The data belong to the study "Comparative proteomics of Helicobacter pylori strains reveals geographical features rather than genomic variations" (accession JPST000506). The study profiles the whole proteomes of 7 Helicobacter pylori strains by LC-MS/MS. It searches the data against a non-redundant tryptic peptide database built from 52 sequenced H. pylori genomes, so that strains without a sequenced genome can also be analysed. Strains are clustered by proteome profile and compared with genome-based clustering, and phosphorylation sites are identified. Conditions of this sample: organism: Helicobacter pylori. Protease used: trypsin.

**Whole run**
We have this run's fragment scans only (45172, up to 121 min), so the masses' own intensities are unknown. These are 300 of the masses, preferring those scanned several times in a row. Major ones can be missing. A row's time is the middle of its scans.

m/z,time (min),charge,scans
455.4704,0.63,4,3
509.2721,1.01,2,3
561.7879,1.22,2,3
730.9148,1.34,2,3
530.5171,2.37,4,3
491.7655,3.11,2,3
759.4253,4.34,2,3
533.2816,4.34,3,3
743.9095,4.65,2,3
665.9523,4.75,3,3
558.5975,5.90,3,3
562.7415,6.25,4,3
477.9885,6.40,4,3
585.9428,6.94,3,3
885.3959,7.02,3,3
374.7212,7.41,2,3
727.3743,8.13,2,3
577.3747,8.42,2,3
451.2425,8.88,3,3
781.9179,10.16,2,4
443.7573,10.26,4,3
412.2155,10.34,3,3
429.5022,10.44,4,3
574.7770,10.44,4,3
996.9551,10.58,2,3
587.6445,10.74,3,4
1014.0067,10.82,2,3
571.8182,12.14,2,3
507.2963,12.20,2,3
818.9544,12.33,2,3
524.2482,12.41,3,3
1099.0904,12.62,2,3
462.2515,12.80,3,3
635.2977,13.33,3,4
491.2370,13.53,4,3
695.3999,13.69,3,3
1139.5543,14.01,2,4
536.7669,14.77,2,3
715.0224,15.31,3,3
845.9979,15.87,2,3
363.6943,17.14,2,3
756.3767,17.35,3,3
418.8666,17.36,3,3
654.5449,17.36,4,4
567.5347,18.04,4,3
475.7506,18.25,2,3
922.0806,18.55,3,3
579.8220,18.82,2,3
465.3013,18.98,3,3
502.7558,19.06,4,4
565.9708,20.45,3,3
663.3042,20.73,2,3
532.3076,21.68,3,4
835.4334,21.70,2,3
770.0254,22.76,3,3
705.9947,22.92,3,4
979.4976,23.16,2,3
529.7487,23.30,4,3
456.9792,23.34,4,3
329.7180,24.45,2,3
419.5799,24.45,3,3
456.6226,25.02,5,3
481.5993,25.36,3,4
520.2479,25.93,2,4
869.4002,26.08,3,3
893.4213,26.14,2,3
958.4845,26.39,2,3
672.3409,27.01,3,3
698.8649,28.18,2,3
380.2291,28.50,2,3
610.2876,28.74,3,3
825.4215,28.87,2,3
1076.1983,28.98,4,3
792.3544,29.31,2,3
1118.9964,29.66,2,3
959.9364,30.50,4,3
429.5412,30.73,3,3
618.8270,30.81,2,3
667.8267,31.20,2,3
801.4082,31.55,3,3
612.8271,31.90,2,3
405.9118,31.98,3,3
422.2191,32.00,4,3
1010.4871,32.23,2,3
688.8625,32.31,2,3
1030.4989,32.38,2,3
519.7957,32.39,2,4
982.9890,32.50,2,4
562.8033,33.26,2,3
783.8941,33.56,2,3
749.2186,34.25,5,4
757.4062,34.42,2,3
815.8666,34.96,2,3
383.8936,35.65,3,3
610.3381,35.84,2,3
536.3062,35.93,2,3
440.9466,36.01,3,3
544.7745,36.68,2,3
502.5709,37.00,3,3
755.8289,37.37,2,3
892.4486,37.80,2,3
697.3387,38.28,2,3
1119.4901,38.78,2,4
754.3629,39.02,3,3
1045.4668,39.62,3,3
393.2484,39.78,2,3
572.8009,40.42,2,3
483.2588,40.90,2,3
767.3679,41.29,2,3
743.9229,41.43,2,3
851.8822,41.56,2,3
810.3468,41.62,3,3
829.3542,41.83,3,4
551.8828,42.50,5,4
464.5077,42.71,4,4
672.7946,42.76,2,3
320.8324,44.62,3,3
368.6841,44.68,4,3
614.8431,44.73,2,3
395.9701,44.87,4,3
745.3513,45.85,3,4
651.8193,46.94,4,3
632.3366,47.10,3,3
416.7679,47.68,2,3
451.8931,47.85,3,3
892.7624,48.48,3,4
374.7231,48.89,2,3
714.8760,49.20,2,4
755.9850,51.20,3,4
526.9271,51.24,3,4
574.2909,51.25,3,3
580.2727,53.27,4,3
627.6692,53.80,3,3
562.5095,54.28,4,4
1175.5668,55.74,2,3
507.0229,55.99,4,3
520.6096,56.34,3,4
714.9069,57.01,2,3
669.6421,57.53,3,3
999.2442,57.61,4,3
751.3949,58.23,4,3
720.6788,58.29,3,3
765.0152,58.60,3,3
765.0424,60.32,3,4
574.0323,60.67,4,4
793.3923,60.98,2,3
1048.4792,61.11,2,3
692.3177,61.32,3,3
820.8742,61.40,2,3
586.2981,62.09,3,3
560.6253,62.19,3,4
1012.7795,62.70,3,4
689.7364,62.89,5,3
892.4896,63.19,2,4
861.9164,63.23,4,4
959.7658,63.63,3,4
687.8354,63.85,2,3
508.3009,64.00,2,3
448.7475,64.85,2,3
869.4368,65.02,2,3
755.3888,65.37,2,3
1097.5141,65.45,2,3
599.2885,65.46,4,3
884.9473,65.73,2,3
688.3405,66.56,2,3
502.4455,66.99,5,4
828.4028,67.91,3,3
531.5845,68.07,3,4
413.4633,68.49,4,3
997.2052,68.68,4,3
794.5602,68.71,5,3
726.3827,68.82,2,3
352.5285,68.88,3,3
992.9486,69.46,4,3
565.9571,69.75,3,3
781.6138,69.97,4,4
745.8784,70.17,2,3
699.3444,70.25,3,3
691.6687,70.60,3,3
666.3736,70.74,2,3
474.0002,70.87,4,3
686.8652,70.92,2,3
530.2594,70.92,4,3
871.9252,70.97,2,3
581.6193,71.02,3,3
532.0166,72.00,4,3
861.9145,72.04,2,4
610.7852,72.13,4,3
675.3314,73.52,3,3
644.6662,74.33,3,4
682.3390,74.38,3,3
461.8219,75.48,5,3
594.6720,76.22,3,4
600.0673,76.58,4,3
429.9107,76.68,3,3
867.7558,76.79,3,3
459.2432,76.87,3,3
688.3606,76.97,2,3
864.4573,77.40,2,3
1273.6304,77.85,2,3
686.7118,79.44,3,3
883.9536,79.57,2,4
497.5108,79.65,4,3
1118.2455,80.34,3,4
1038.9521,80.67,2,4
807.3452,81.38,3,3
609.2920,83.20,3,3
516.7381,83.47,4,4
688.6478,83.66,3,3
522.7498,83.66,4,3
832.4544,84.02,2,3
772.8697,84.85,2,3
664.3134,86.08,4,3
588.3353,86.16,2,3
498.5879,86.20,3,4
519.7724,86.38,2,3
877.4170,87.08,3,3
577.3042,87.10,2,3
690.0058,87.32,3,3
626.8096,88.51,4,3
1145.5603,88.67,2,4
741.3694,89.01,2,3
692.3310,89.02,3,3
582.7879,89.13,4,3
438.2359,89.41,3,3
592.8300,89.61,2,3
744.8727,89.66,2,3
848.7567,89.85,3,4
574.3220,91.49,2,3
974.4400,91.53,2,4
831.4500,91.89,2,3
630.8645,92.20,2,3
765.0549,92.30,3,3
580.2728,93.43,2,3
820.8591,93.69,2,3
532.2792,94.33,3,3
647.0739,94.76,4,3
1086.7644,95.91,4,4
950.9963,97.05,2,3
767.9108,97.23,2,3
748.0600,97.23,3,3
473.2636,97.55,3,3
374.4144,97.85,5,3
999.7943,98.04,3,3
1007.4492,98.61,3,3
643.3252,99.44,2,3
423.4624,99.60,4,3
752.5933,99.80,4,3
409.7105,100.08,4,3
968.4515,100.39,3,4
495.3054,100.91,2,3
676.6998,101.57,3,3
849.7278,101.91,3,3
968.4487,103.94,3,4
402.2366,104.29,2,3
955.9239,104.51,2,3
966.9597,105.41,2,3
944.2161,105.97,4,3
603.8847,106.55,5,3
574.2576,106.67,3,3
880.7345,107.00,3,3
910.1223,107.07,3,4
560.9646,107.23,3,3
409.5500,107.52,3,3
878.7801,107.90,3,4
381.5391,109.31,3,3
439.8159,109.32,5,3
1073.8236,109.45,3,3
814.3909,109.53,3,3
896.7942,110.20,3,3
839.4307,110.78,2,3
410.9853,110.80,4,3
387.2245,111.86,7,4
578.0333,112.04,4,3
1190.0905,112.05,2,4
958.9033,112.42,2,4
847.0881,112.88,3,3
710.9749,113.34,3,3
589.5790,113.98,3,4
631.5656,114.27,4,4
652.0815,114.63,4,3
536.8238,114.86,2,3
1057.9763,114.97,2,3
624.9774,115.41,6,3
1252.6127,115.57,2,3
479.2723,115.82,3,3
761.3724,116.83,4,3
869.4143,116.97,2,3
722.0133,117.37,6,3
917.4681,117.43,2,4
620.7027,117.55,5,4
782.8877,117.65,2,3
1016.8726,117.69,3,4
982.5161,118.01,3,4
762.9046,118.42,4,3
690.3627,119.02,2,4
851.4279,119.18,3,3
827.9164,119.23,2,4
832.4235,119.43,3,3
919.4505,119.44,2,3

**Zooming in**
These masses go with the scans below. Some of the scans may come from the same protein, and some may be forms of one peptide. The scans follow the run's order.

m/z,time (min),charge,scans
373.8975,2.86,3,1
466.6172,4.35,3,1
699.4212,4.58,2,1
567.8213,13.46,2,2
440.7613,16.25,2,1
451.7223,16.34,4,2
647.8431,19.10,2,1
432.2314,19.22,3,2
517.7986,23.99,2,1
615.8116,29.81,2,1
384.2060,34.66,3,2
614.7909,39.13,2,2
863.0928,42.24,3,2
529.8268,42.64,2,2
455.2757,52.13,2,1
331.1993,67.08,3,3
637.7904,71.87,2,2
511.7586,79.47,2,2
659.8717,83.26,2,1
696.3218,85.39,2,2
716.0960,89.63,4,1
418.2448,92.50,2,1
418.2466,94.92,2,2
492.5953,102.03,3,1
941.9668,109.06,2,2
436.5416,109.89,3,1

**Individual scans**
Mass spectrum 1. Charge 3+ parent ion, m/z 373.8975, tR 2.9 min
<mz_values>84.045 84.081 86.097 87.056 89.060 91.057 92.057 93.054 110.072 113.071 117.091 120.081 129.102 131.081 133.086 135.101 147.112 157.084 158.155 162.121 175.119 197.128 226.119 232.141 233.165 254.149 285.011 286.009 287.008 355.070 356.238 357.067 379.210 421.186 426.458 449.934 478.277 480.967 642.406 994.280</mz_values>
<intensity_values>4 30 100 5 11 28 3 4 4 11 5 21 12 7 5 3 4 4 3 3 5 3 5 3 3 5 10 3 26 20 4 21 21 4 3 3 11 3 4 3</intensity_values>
Rank 1: KRLPFVFGR - medium
Labelled peaks:
84.081	imm. K-17
86.097	imm. L/I
120.081	imm. F
175.119	y1
232.141	y2
379.210	y3
478.277	y4
642.406	b5

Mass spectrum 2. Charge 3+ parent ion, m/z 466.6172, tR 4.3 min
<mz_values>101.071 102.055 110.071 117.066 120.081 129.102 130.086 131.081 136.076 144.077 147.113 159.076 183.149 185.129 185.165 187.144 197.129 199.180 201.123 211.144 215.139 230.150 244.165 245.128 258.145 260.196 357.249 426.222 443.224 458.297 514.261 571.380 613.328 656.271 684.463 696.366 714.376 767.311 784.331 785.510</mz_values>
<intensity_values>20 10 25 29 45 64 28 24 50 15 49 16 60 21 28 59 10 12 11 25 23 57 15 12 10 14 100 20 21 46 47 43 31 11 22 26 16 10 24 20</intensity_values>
Rank 1: KGQEAVTIITPLK - high
Labelled peaks:
101.071	imm. Q
102.055	imm. E
129.102	y1-18
130.086	y1-17
147.113	y1
260.196	y2
357.249	y3
443.224	b4
458.297	y4
514.261	b5
571.380	y5
613.328	b6
684.463	y6
696.366	b7-18
714.376	b7
785.510	y7

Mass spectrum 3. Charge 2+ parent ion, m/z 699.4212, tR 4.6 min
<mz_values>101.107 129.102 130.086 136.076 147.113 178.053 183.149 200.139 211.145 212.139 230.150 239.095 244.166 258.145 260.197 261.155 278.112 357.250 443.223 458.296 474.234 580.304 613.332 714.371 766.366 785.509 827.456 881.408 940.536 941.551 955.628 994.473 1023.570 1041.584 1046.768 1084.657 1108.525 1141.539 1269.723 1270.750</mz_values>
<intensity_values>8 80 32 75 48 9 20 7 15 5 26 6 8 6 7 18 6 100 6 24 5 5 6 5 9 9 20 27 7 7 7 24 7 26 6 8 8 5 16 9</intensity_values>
Same neutral mass as scan 2, in a different charge state and at about the same time. Recurring here: scan 2's b4, b6, b7, y1, y2, y3, y4 and y7.
Rank 1: KGQEAVTIITPLK - high
Labelled peaks:
101.107	a1
129.102	y1-18
130.086	y1-17
147.113	y1
183.149	internal PL-28
211.145	internal PL
260.197	y2
357.250	y3
443.223	b4
458.296	y4
613.332	b6
714.371	b7
785.509	y7
827.456	b8
940.536	b9
955.628	y9
1023.570	b10-18
1041.584	b10
1084.657	y10
1269.723	y12
Probable second peptide in the scan: AGYNLDADYGVNK (2+, m/z 700.33): y2 261.155, y5 580.304, y7 766.366, y9 994.473, y10 1108.525

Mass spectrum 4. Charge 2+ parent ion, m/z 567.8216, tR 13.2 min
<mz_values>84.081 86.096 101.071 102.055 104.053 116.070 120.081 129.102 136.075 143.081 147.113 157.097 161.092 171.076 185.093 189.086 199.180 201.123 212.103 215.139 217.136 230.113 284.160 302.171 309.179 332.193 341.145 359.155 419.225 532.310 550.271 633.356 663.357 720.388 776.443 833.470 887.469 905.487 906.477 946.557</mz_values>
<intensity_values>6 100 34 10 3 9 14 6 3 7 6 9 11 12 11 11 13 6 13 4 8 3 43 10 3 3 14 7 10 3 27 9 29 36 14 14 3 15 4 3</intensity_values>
Rank 1: TSIIGSTNLTK - high
Labelled peaks:
84.081	imm. K-17
86.096	imm. L/I
129.102	y1-18
147.113	y1
161.092	a2
171.076	b2-18
189.086	b2
201.123	internal SI
215.139	internal LT
284.160	b3-18
302.171	b3
720.388	y7
833.470	y8
946.557	y9
Probable second peptide in the scan: STLISTISNAK (2+, m/z 567.82): y3 332.193, y4 419.225, y5 532.310, y6 633.356

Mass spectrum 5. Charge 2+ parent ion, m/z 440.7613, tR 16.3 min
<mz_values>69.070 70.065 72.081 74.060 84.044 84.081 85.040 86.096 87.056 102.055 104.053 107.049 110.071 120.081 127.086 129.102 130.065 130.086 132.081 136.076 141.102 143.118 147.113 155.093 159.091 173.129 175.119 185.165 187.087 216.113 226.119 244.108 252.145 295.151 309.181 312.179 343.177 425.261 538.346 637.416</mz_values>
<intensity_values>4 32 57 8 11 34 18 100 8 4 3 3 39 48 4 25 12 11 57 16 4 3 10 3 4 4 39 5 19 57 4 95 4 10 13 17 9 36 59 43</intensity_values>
Rank 1: GWVLLHR - high
Labelled peaks:
72.081	imm. V
86.096	imm. L/I
110.071	imm. H
159.091	imm. W
175.119	y1
216.113	a2
244.108	b2
295.151	y2-17
312.179	y2
343.177	b3
425.261	y3
538.346	y4
637.416	y5

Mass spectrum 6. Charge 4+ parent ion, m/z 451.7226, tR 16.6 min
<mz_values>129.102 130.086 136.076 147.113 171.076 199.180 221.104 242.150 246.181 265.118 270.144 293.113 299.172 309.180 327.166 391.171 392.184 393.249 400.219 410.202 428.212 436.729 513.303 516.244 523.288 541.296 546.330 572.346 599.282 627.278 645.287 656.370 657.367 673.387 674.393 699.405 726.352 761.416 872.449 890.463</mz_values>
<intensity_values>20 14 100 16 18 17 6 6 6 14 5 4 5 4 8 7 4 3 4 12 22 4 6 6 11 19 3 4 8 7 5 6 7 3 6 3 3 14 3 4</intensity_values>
Rank 1: unassigned

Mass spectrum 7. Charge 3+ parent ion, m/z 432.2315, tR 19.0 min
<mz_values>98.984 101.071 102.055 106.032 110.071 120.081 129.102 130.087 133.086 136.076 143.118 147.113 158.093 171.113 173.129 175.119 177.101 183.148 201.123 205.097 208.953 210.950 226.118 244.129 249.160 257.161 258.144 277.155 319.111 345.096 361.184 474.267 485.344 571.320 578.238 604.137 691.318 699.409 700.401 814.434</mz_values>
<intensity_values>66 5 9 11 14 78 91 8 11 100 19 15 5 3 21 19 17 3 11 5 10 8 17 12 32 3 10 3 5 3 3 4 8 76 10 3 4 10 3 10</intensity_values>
Rank 1: LYGFDKPIGER - high
Labelled peaks:
102.055	imm. E
120.081	imm. F
136.076	imm. Y
143.118	internal IG-28
158.093	y1-17
171.113	internal IG
175.119	y1
177.101	internal GF-28
205.097	internal GF
244.129	internal DK
249.160	a2
277.155	b2
361.184	y3
474.267	y4
571.320	y5
699.409	y6

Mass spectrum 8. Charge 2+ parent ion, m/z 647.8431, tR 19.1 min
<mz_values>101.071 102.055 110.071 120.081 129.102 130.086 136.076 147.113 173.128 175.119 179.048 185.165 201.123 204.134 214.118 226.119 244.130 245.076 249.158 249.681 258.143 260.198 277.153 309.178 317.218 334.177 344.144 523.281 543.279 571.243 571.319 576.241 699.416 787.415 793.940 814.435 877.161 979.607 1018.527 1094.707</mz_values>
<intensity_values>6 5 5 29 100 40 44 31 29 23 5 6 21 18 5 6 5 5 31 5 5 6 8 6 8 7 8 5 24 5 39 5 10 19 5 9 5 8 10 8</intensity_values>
Same neutral mass as scan 7, in a different charge state and at about the same time. Recurring here: that scan's b2, y1, y5 and y6.
Rank 1: LYGFDKPIGER - high
Labelled peaks:
102.055	imm. E
120.081	imm. F
136.076	imm. Y
175.119	y1
249.158	a2
277.153	b2
334.177	b3
571.319	y5
699.416	y6
814.435	y7
1018.527	y9

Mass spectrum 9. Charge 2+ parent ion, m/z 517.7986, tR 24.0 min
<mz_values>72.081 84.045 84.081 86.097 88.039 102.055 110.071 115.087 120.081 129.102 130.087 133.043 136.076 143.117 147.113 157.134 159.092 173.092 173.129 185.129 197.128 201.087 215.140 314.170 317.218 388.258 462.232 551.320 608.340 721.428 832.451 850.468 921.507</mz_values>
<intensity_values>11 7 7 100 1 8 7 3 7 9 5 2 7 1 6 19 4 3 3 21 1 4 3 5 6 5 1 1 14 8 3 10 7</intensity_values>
Rank 1: IAELGYAGLK - high
Labelled peaks:
84.045	imm. E-18
84.081	imm. K-17
86.097	imm. L/I
102.055	imm. E
129.102	y1-18
130.087	y1-17
136.076	imm. Y
147.113	y1
157.134	a2
173.092	internal AE-28
185.129	b2
201.087	internal AE
314.170	b3
317.218	y3
388.258	y4
551.320	y5
608.340	y6
721.428	y7
832.451	y8-18
850.468	y8
921.507	y9

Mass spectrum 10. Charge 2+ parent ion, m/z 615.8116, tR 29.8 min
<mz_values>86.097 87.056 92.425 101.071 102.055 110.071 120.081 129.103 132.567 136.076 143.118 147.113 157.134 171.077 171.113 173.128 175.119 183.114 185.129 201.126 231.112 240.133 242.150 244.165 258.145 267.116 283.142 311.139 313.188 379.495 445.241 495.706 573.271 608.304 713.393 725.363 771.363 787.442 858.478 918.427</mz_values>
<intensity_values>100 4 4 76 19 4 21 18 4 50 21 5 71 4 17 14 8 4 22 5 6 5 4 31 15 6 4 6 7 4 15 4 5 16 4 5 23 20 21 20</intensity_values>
Rank 1: ALQFYYSNPK - high
Labelled peaks:
86.097	imm. L/I
87.056	imm. N
101.071	imm. Q
120.081	imm. F
129.103	y1-18
136.076	imm. Y
147.113	y1
157.134	a2
185.129	b2
242.150	internal LQ
244.165	y2
283.142	internal FY-28
311.139	internal FY
313.188	b3
445.241	y4
608.304	y5
771.363	y6
918.427	y7

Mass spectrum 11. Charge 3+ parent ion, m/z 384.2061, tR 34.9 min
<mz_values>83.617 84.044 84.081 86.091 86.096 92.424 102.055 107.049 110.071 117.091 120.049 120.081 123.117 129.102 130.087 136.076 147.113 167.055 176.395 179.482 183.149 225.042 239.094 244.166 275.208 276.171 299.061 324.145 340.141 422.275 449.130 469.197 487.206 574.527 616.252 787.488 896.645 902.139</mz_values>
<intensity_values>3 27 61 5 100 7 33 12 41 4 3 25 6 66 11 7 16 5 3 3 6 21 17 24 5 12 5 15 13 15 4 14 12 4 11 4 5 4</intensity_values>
Rank 1: HWYELFKK - fairly high
Labelled peaks:
84.044	imm. E-18
84.081	imm. K-17
86.096	imm. L/I
102.055	imm. E
110.071	imm. H
120.081	imm. F
129.102	y1-18
130.087	y1-17
136.076	imm. Y
147.113	y1
275.208	y2
276.171	internal FK
324.145	b2
422.275	y3
469.197	b3-18
487.206	b3
616.252	b4

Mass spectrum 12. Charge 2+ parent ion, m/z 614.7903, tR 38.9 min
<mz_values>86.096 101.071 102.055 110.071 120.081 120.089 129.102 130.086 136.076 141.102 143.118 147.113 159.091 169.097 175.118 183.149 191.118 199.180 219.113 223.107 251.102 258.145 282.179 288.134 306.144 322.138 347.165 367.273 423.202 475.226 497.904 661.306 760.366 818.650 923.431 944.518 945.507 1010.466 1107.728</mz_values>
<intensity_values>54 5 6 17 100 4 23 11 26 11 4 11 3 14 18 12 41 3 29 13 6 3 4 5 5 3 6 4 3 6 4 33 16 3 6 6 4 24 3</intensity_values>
Rank 1: FASYVWQGDR - high
Labelled peaks:
101.071	imm. Q
120.081	imm. F
136.076	imm. Y
159.091	imm. W
175.118	y1
191.118	a2
219.113	b2
223.107	internal SY-28
251.102	internal SY
288.134	b3-18
306.144	b3
322.138	internal ASY
347.165	y3
475.226	y4
661.306	y5
760.366	y6
923.431	y7
1010.466	y8

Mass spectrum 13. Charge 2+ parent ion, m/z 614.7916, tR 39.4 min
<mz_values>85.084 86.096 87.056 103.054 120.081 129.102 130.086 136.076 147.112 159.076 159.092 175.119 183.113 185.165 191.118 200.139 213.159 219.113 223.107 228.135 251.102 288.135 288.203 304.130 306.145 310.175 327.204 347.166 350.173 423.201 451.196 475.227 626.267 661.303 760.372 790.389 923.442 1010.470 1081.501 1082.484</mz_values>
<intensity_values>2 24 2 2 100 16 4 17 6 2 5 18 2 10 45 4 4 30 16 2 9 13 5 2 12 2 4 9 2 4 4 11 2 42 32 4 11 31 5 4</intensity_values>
Same precursor as scan 12. The peaks in common include scan 12's b3, y1, y3, y4, y5, y6, y7 and y8.
Rank 1: FASYVWQGDR - high
Labelled peaks:
120.081	imm. F
136.076	imm. Y
159.076	internal AS
159.092	imm. W
175.119	y1
191.118	a2
219.113	b2
223.107	internal SY-28
251.102	internal SY
288.135	b3-18
306.145	b3
347.166	y3
350.173	internal SYV
451.196	b4-18
475.227	y4
661.303	y5
760.372	y6
923.442	y7
1010.470	y8
1081.501	y9

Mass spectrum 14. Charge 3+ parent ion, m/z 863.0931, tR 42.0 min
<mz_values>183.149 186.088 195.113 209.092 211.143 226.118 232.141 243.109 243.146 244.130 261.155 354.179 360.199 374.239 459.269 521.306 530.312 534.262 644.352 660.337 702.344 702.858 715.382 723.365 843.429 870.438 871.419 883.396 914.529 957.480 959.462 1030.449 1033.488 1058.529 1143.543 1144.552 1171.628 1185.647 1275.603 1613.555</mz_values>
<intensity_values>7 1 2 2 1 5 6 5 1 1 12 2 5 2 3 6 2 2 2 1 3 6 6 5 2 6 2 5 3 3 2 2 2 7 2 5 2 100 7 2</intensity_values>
Rank 1: NPISGSAFNNATGGQLTNQANAVQGR - fairly high
Labelled peaks:
232.141	y2
360.199	y3
459.269	y4
530.312	y5
644.352	y6
715.382	y7
843.429	y8
957.480	y9
1058.529	y10
1171.628	y11

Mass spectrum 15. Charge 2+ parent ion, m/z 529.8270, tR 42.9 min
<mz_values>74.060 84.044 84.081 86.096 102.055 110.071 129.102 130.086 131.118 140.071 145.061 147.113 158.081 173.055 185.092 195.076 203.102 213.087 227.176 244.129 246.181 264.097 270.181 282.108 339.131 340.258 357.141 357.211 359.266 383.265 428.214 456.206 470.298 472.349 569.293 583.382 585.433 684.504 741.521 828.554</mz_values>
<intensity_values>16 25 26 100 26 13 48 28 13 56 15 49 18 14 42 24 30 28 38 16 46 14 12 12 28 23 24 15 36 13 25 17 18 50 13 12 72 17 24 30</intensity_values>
Rank 1: ETSGVILLVK - high
Labelled peaks:
74.060	imm. T
84.044	imm. E-18
84.081	imm. K-17
86.096	imm. L/I
102.055	a1
129.102	y1-18
130.086	y1-17
145.061	internal SG
147.113	y1
203.102	a2
213.087	b2-18
227.176	internal IL
244.129	internal SGV
246.181	y2
270.181	internal GVI
340.258	internal ILL
357.141	b4-18
357.211	internal SGVI
359.266	y3
383.265	internal GVIL
456.206	b5-18
472.349	y4
569.293	b6-18
585.433	y5
684.504	y6
741.521	y7
828.554	y8

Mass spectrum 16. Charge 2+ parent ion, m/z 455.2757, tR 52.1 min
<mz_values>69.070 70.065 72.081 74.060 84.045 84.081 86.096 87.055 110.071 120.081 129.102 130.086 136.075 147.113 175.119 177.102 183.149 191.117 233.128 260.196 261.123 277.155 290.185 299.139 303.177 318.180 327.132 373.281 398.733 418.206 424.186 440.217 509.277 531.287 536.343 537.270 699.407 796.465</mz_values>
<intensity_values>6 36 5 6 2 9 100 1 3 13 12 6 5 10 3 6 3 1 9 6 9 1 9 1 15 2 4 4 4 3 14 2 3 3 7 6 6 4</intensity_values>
Rank 1: IPYYILK - high
Labelled peaks:
70.065	imm. P
84.081	imm. K-17
86.096	imm. L/I
129.102	y1-18
130.086	y1-17
136.075	imm. Y
147.113	y1
183.149	a2
233.128	internal PY-28
260.196	y2
261.123	internal PY
277.155	internal YI
299.139	internal YY-28
327.132	internal YY
373.281	y3
398.733	y6^2
424.186	internal PYY
440.217	internal YYI
509.277	a4
536.343	y4
537.270	b4
699.407	y5
796.465	y6

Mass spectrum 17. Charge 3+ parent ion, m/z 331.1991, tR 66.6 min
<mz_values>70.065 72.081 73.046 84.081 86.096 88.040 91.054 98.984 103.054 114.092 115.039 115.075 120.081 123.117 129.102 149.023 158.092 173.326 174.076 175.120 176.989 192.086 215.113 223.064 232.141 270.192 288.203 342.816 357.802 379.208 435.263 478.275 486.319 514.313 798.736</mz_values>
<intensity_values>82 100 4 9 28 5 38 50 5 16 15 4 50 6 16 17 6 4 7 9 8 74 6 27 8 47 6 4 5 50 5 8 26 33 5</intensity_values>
Rank 1: RLPFVFGR - high
Labelled peaks:
70.065	imm. P
72.081	imm. V
86.096	imm. L/I
120.081	imm. F
158.092	y1-17
175.120	y1
215.113	y2-17
232.141	y2
270.192	b2
379.208	y3
478.275	y4
486.319	a4
514.313	b4

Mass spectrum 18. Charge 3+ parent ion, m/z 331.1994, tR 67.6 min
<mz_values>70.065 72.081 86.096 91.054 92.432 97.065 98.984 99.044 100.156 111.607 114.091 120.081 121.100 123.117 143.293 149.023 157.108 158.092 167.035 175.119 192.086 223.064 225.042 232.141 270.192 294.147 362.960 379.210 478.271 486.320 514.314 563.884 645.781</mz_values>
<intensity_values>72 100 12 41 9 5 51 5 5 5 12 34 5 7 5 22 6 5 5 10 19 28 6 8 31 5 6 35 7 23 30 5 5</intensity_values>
Same precursor as scan 17. The peaks in common include that scan's b2, b4, y1, y2 and y3.
Rank 1: RLPFVFGR - high
Labelled peaks:
70.065	imm. P
72.081	imm. V
86.096	imm. L/I
120.081	imm. F
157.108	y1-18
158.092	y1-17
175.119	y1
232.141	y2
270.192	b2
379.210	y3
486.320	a4
514.314	b4

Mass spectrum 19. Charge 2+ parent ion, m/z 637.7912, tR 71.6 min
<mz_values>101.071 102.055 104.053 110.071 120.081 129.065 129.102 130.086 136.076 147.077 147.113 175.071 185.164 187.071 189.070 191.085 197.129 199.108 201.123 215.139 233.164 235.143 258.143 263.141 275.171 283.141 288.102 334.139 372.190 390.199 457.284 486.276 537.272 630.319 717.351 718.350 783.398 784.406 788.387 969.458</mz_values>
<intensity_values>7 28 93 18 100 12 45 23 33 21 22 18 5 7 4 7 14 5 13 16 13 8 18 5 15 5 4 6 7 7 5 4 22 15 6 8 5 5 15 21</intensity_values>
Rank 1: SSMGEFVFDQK - high
Labelled peaks:
101.071	imm. Q
102.055	imm. E
104.053	imm. M
120.081	imm. F
129.102	y1-18
130.086	y1-17
147.077	a2
147.113	y1
175.071	b2
187.071	internal GE
189.070	internal MG
258.143	y2-17
275.171	y2
288.102	b3-18
334.139	internal GEF
372.190	y3-18
390.199	y3
537.272	y4
783.398	y6
969.458	y8

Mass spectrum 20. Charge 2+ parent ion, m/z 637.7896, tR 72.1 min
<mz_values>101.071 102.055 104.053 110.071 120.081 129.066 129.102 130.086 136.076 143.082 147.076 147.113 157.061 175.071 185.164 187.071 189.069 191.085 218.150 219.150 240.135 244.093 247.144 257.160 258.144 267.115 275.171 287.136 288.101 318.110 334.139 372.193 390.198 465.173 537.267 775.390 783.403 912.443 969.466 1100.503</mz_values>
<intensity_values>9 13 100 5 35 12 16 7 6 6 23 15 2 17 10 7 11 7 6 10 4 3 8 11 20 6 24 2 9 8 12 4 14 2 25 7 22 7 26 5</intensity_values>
Same precursor as scan 19. Shared peaks include scan 19's b2, y1, y2, y3, y4, y6 and y8.
Rank 1: SSMGEFVFDQK - high
Labelled peaks:
101.071	imm. Q
102.055	imm. E
104.053	imm. M
120.081	imm. F
129.102	y1-18
130.086	y1-17
147.076	a2
147.113	y1
157.061	b2-18
175.071	b2
187.071	internal GE
189.069	internal MG
219.150	internal FV-28
244.093	internal DQ
247.144	internal FV
257.160	y2-18
258.144	y2-17
275.171	y2
288.101	b3-18
318.110	internal MGE
334.139	internal GEF
390.198	y3
537.267	y4
783.403	y6
912.443	y7
969.466	y8
1100.503	y9

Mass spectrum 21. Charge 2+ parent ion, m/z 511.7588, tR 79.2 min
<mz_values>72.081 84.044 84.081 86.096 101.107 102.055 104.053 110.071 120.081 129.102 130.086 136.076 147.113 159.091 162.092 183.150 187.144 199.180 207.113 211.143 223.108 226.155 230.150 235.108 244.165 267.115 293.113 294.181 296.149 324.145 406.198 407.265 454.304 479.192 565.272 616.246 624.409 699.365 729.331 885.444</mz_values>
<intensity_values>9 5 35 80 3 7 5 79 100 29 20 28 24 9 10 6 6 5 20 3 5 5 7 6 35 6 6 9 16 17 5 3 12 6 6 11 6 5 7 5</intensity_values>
Compared with scan 11, the neutral mass is about 128.09 Da lighter. The peaks in common include that scan's b2, b4 and y1. Moved by the same mass: that scan's y3 to 294.181 (y2 here).
Rank 1: HWYELFK - high
Labelled peaks:
84.044	imm. E-18
84.081	imm. K-17
86.096	imm. L/I
101.107	imm. K
102.055	imm. E
110.071	imm. H
120.081	imm. F
129.102	y1-18
130.086	y1-17
136.076	imm. Y
147.113	y1
159.091	imm. W
293.113	internal YE
294.181	y2
296.149	a2
324.145	b2
406.198	internal YEL
407.265	y3
479.192	internal WYE
616.246	b4
699.365	y5
729.331	b5
885.444	y6

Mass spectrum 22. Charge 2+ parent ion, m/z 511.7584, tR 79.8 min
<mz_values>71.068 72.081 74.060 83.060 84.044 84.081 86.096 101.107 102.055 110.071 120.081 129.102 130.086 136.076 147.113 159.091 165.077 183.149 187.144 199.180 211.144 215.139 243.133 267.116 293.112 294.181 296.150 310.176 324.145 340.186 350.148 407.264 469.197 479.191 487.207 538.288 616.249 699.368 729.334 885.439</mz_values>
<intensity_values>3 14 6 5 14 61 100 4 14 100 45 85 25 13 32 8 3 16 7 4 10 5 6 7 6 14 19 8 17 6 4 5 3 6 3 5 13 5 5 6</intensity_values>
Same precursor as scan 21. Recurring here: scan 21's b2, b4, b5, y1, y2, y3 and y5.
Rank 1: HWYELFK - high
Labelled peaks:
84.044	imm. E-18
84.081	imm. K-17
86.096	imm. L/I
101.107	imm. K
102.055	imm. E
110.071	imm. H
120.081	imm. F
129.102	y1-18
130.086	y1-17
136.076	imm. Y
147.113	y1
159.091	imm. W
215.139	internal EL-28
243.133	internal EL
293.112	internal YE
294.181	y2
296.150	a2
324.145	b2
350.148	internal WY
407.264	y3
469.197	b3-18
479.191	internal WYE
487.207	b3
616.249	b4
699.368	y5
729.334	b5

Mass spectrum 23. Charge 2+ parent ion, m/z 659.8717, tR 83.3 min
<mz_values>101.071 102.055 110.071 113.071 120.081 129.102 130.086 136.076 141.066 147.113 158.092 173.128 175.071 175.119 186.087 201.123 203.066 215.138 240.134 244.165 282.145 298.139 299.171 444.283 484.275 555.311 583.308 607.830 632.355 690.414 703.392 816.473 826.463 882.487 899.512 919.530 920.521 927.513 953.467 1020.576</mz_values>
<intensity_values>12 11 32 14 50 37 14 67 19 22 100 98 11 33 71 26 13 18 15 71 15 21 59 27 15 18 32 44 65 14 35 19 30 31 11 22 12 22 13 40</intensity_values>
Rank 1: NALTTQFVSLPK - high
Labelled peaks:
101.071	imm. Q
120.081	imm. F
129.102	y1-18
130.086	y1-17
147.113	y1
158.092	a2
186.087	b2
244.165	y2
282.145	b3-17
299.171	b3
444.283	y4
690.414	y6
919.530	y8
1020.576	y9

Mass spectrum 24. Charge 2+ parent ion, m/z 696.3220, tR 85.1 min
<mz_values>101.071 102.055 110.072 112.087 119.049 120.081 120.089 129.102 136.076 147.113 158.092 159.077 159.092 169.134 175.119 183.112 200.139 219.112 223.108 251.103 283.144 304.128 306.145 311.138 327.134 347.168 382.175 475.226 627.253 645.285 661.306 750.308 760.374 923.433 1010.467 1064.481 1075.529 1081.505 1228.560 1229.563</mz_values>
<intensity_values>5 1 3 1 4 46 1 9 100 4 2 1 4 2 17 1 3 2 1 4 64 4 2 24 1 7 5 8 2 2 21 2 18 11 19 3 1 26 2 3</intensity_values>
Against scan 13, the neutral mass is about 163.06 Da heavier. Recurring here: that scan's y1, y3, y4, y5, y6, y7, y8 and y9. Moved by the same mass: that scan's b2 to 382.175 (b3 here).
Rank 1: YFASYVWQGDR - high
Labelled peaks:
101.071	imm. Q
112.087	imm. R-17
120.081	imm. F
136.076	imm. Y
158.092	y1-17
159.077	internal AS
159.092	imm. W
175.119	y1
219.112	internal FA
223.108	internal SY-28
251.103	internal SY
283.144	a2
306.145	internal FAS
311.138	b2
347.168	y3
382.175	b3
475.226	y4
661.306	y5
760.374	y6
923.433	y7
1010.467	y8
1064.481	y9-17
1081.505	y9

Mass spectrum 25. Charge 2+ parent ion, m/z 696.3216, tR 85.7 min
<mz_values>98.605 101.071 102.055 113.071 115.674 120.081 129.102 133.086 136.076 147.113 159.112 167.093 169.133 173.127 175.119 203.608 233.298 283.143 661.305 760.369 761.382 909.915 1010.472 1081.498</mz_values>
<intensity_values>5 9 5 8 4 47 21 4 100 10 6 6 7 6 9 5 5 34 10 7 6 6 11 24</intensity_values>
Same precursor as scan 24. The peaks in common include scan 24's y1, y5, y6, y8 and y9.
Rank 1: YFASYVWQGDR - high
Labelled peaks:
101.071	imm. Q
120.081	imm. F
136.076	imm. Y
175.119	y1
283.143	a2
661.305	y5
760.369	y6
1010.472	y8
1081.498	y9

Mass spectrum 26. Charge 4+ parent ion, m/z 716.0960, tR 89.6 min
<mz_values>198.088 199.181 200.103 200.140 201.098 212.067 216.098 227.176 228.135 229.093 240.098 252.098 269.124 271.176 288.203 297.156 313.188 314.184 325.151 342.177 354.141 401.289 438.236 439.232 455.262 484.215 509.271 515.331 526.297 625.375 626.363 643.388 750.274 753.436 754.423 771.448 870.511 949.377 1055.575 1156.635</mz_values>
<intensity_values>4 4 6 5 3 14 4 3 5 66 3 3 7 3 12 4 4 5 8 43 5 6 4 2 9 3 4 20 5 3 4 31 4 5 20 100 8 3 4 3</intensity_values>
Rank 1: none found

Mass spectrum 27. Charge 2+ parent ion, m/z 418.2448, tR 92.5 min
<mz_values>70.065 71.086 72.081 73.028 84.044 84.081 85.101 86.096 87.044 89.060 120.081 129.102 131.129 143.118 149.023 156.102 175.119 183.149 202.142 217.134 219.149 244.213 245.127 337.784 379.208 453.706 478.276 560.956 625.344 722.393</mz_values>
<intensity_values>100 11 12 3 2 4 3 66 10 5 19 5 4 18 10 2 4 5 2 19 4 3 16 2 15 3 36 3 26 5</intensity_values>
Compared with scan 17, the neutral mass is about 156.10 Da lighter. Shared peaks include that scan's y1, y3 and y4.
Rank 1: LPFVFGR - high
Labelled peaks:
70.065	imm. P
72.081	imm. V
86.096	imm. L/I
120.081	imm. F
175.119	y1
183.149	a2
217.134	internal PF-28
245.127	internal PF
379.208	y3
478.276	y4
625.344	y5
722.393	y6

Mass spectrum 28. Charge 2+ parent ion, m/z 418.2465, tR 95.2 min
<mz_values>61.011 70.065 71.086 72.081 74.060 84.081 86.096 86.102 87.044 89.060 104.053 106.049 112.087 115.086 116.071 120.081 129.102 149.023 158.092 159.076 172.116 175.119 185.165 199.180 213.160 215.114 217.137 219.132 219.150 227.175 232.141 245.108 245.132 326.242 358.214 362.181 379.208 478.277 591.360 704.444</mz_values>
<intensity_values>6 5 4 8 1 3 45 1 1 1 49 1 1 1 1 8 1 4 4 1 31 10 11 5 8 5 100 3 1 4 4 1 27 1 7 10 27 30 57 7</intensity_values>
The same precursor as scan 27, but 3 min later. Recurring here: scan 27's y1, y3 and y4.
Rank 1: LPFVFGR - fairly high
Labelled peaks:
70.065	imm. P
72.081	imm. V
86.096	imm. L/I
112.087	imm. R-17
120.081	imm. F
158.092	y1-17
175.119	y1
215.114	y2-17
232.141	y2
358.214	b3
362.181	y3-17
379.208	y3
478.277	y4

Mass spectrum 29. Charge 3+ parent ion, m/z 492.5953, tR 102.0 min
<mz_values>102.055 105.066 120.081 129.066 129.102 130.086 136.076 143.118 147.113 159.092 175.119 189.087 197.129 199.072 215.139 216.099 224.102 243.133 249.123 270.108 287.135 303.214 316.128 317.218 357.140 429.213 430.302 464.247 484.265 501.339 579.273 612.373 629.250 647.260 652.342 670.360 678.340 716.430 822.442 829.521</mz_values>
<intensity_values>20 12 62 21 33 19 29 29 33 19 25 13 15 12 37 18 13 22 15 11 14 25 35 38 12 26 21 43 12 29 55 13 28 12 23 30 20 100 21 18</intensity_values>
Rank 1: ESASSNALSQALGLK - fairly high
Labelled peaks:
102.055	a1
129.102	y1-18
130.086	y1-17
147.113	y1
189.087	a2
199.072	b2-18
270.108	b3-18
287.135	internal SQA
317.218	y3
357.140	b4-18
430.302	y4
501.339	y5
612.373	y6-17
629.250	b7-18
647.260	b7
716.430	y7
829.521	y8

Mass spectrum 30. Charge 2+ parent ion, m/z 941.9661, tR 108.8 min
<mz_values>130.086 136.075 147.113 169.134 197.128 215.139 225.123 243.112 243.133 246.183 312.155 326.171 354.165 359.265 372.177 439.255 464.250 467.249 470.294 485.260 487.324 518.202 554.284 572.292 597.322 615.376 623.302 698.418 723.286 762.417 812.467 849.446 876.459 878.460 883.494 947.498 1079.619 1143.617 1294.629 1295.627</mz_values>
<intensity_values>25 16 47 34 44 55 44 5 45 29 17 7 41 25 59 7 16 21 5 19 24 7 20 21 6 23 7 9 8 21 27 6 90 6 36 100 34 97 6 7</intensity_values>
Rank 1: not identified

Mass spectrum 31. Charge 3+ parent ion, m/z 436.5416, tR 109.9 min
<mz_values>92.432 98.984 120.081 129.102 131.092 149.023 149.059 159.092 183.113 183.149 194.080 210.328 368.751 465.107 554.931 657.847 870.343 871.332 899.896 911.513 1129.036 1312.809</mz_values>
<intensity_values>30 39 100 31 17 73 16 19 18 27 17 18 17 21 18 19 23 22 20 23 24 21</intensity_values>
Rank 1: KLNFYC(+57.02)YGDK - low
Labelled peaks:
120.081	imm. F
129.102	y1-18

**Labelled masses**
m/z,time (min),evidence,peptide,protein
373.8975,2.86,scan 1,KRLPFVFGR (uncertain),"mqnA, if the peptide is right"
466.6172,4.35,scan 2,KGQEAVTIITPLK,RNA pseudouridylate synthase (A0AAW9KMH2) (or a close relative)
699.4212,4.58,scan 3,KGQEAVTIITPLK,RNA pseudouridylate synthase (A0AAW9KMH2) (or a close relative)
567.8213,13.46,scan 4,TSIIGSTNLTK,Restriction endonuclease (A0A518YDA1)
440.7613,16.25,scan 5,GWVLLHR,RNA pseudouridylate synthase (A0AAW9KMH2)
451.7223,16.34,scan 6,unassigned,-
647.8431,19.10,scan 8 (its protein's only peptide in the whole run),LYGFDKPIGER,Microcin C ABC transporter permease YejB (A0ABD6HSP0) (rests on one peptide)
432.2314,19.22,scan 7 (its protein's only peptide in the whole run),LYGFDKPIGER,Microcin C ABC transporter permease YejB (A0ABD6HSP0) (rests on one peptide)
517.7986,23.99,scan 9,IAELGYAGLK,truD
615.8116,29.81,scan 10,ALQFYYSNPK,mqnA
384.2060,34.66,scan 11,HWYELFKK,Flagellar motor protein (A0A024C633)
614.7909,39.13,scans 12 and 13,FASYVWQGDR,Flagellar motor protein (A0A024C633)
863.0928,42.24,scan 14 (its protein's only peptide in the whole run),NPISGSAFNNATGGQLTNQANAVQGR,Outer membrane protein (A0A3N5CJX6) (rests on one peptide)
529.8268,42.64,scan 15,ETSGVILLVK,RNA pseudouridylate synthase (A0AAW9KMH2)
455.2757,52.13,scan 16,IPYYILK,mqnA
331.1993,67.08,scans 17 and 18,RLPFVFGR,mqnA
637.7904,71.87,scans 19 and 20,SSMGEFVFDQK,Flagellar motor protein (A0A024C633)
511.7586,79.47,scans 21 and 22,HWYELFK,Flagellar motor protein (A0A024C633)
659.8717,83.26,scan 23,NALTTQFVSLPK,a variant or close relative of truD
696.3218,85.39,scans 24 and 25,YFASYVWQGDR,Flagellar motor protein (A0A024C633)
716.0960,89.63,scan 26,unassigned,-
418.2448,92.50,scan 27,LPFVFGR,mqnA
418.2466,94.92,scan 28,LPFVFGR,mqnA
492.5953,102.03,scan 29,ESASSNALSQALGLK,mqnA
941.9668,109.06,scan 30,unassigned,-
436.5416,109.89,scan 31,KLNFYC(+57.02)YGDK (uncertain),"Restriction endonuclease (A0A518YDA1), if the peptide is right"

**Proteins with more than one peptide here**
- Scans 2, 3, 5 and 15: 3 peptides of RNA pseudouridylate synthase (RGC63_01785, A0AAW9KMH2). These scans cover residues 85-91, 95-104 and 159-171 of its 242 residues. 1 of the peptides could also come from a close relative.
- Scans 9 and 23: 2 peptides of tRNA pseudouridine synthase D (truD, P55985) or of its close relatives.
- Scans 10, 16, 17, 18, 27, 28 and 29: 5 peptides of Chorismate dehydratase (mqnA, A0A1Q9J9N7). These scans cover residues 93-107, 116-125, 140-147 and 171-177 of its 228 residues. Scan 1 may belong here too.
- Scans 11, 12, 13, 19, 20, 21, 22, 24 and 25: 5 peptides of Flagellar motor protein (BB413_06225, A0A024C633). These scans cover residues 92-99, 105-115 and 128-138 of its 195 residues.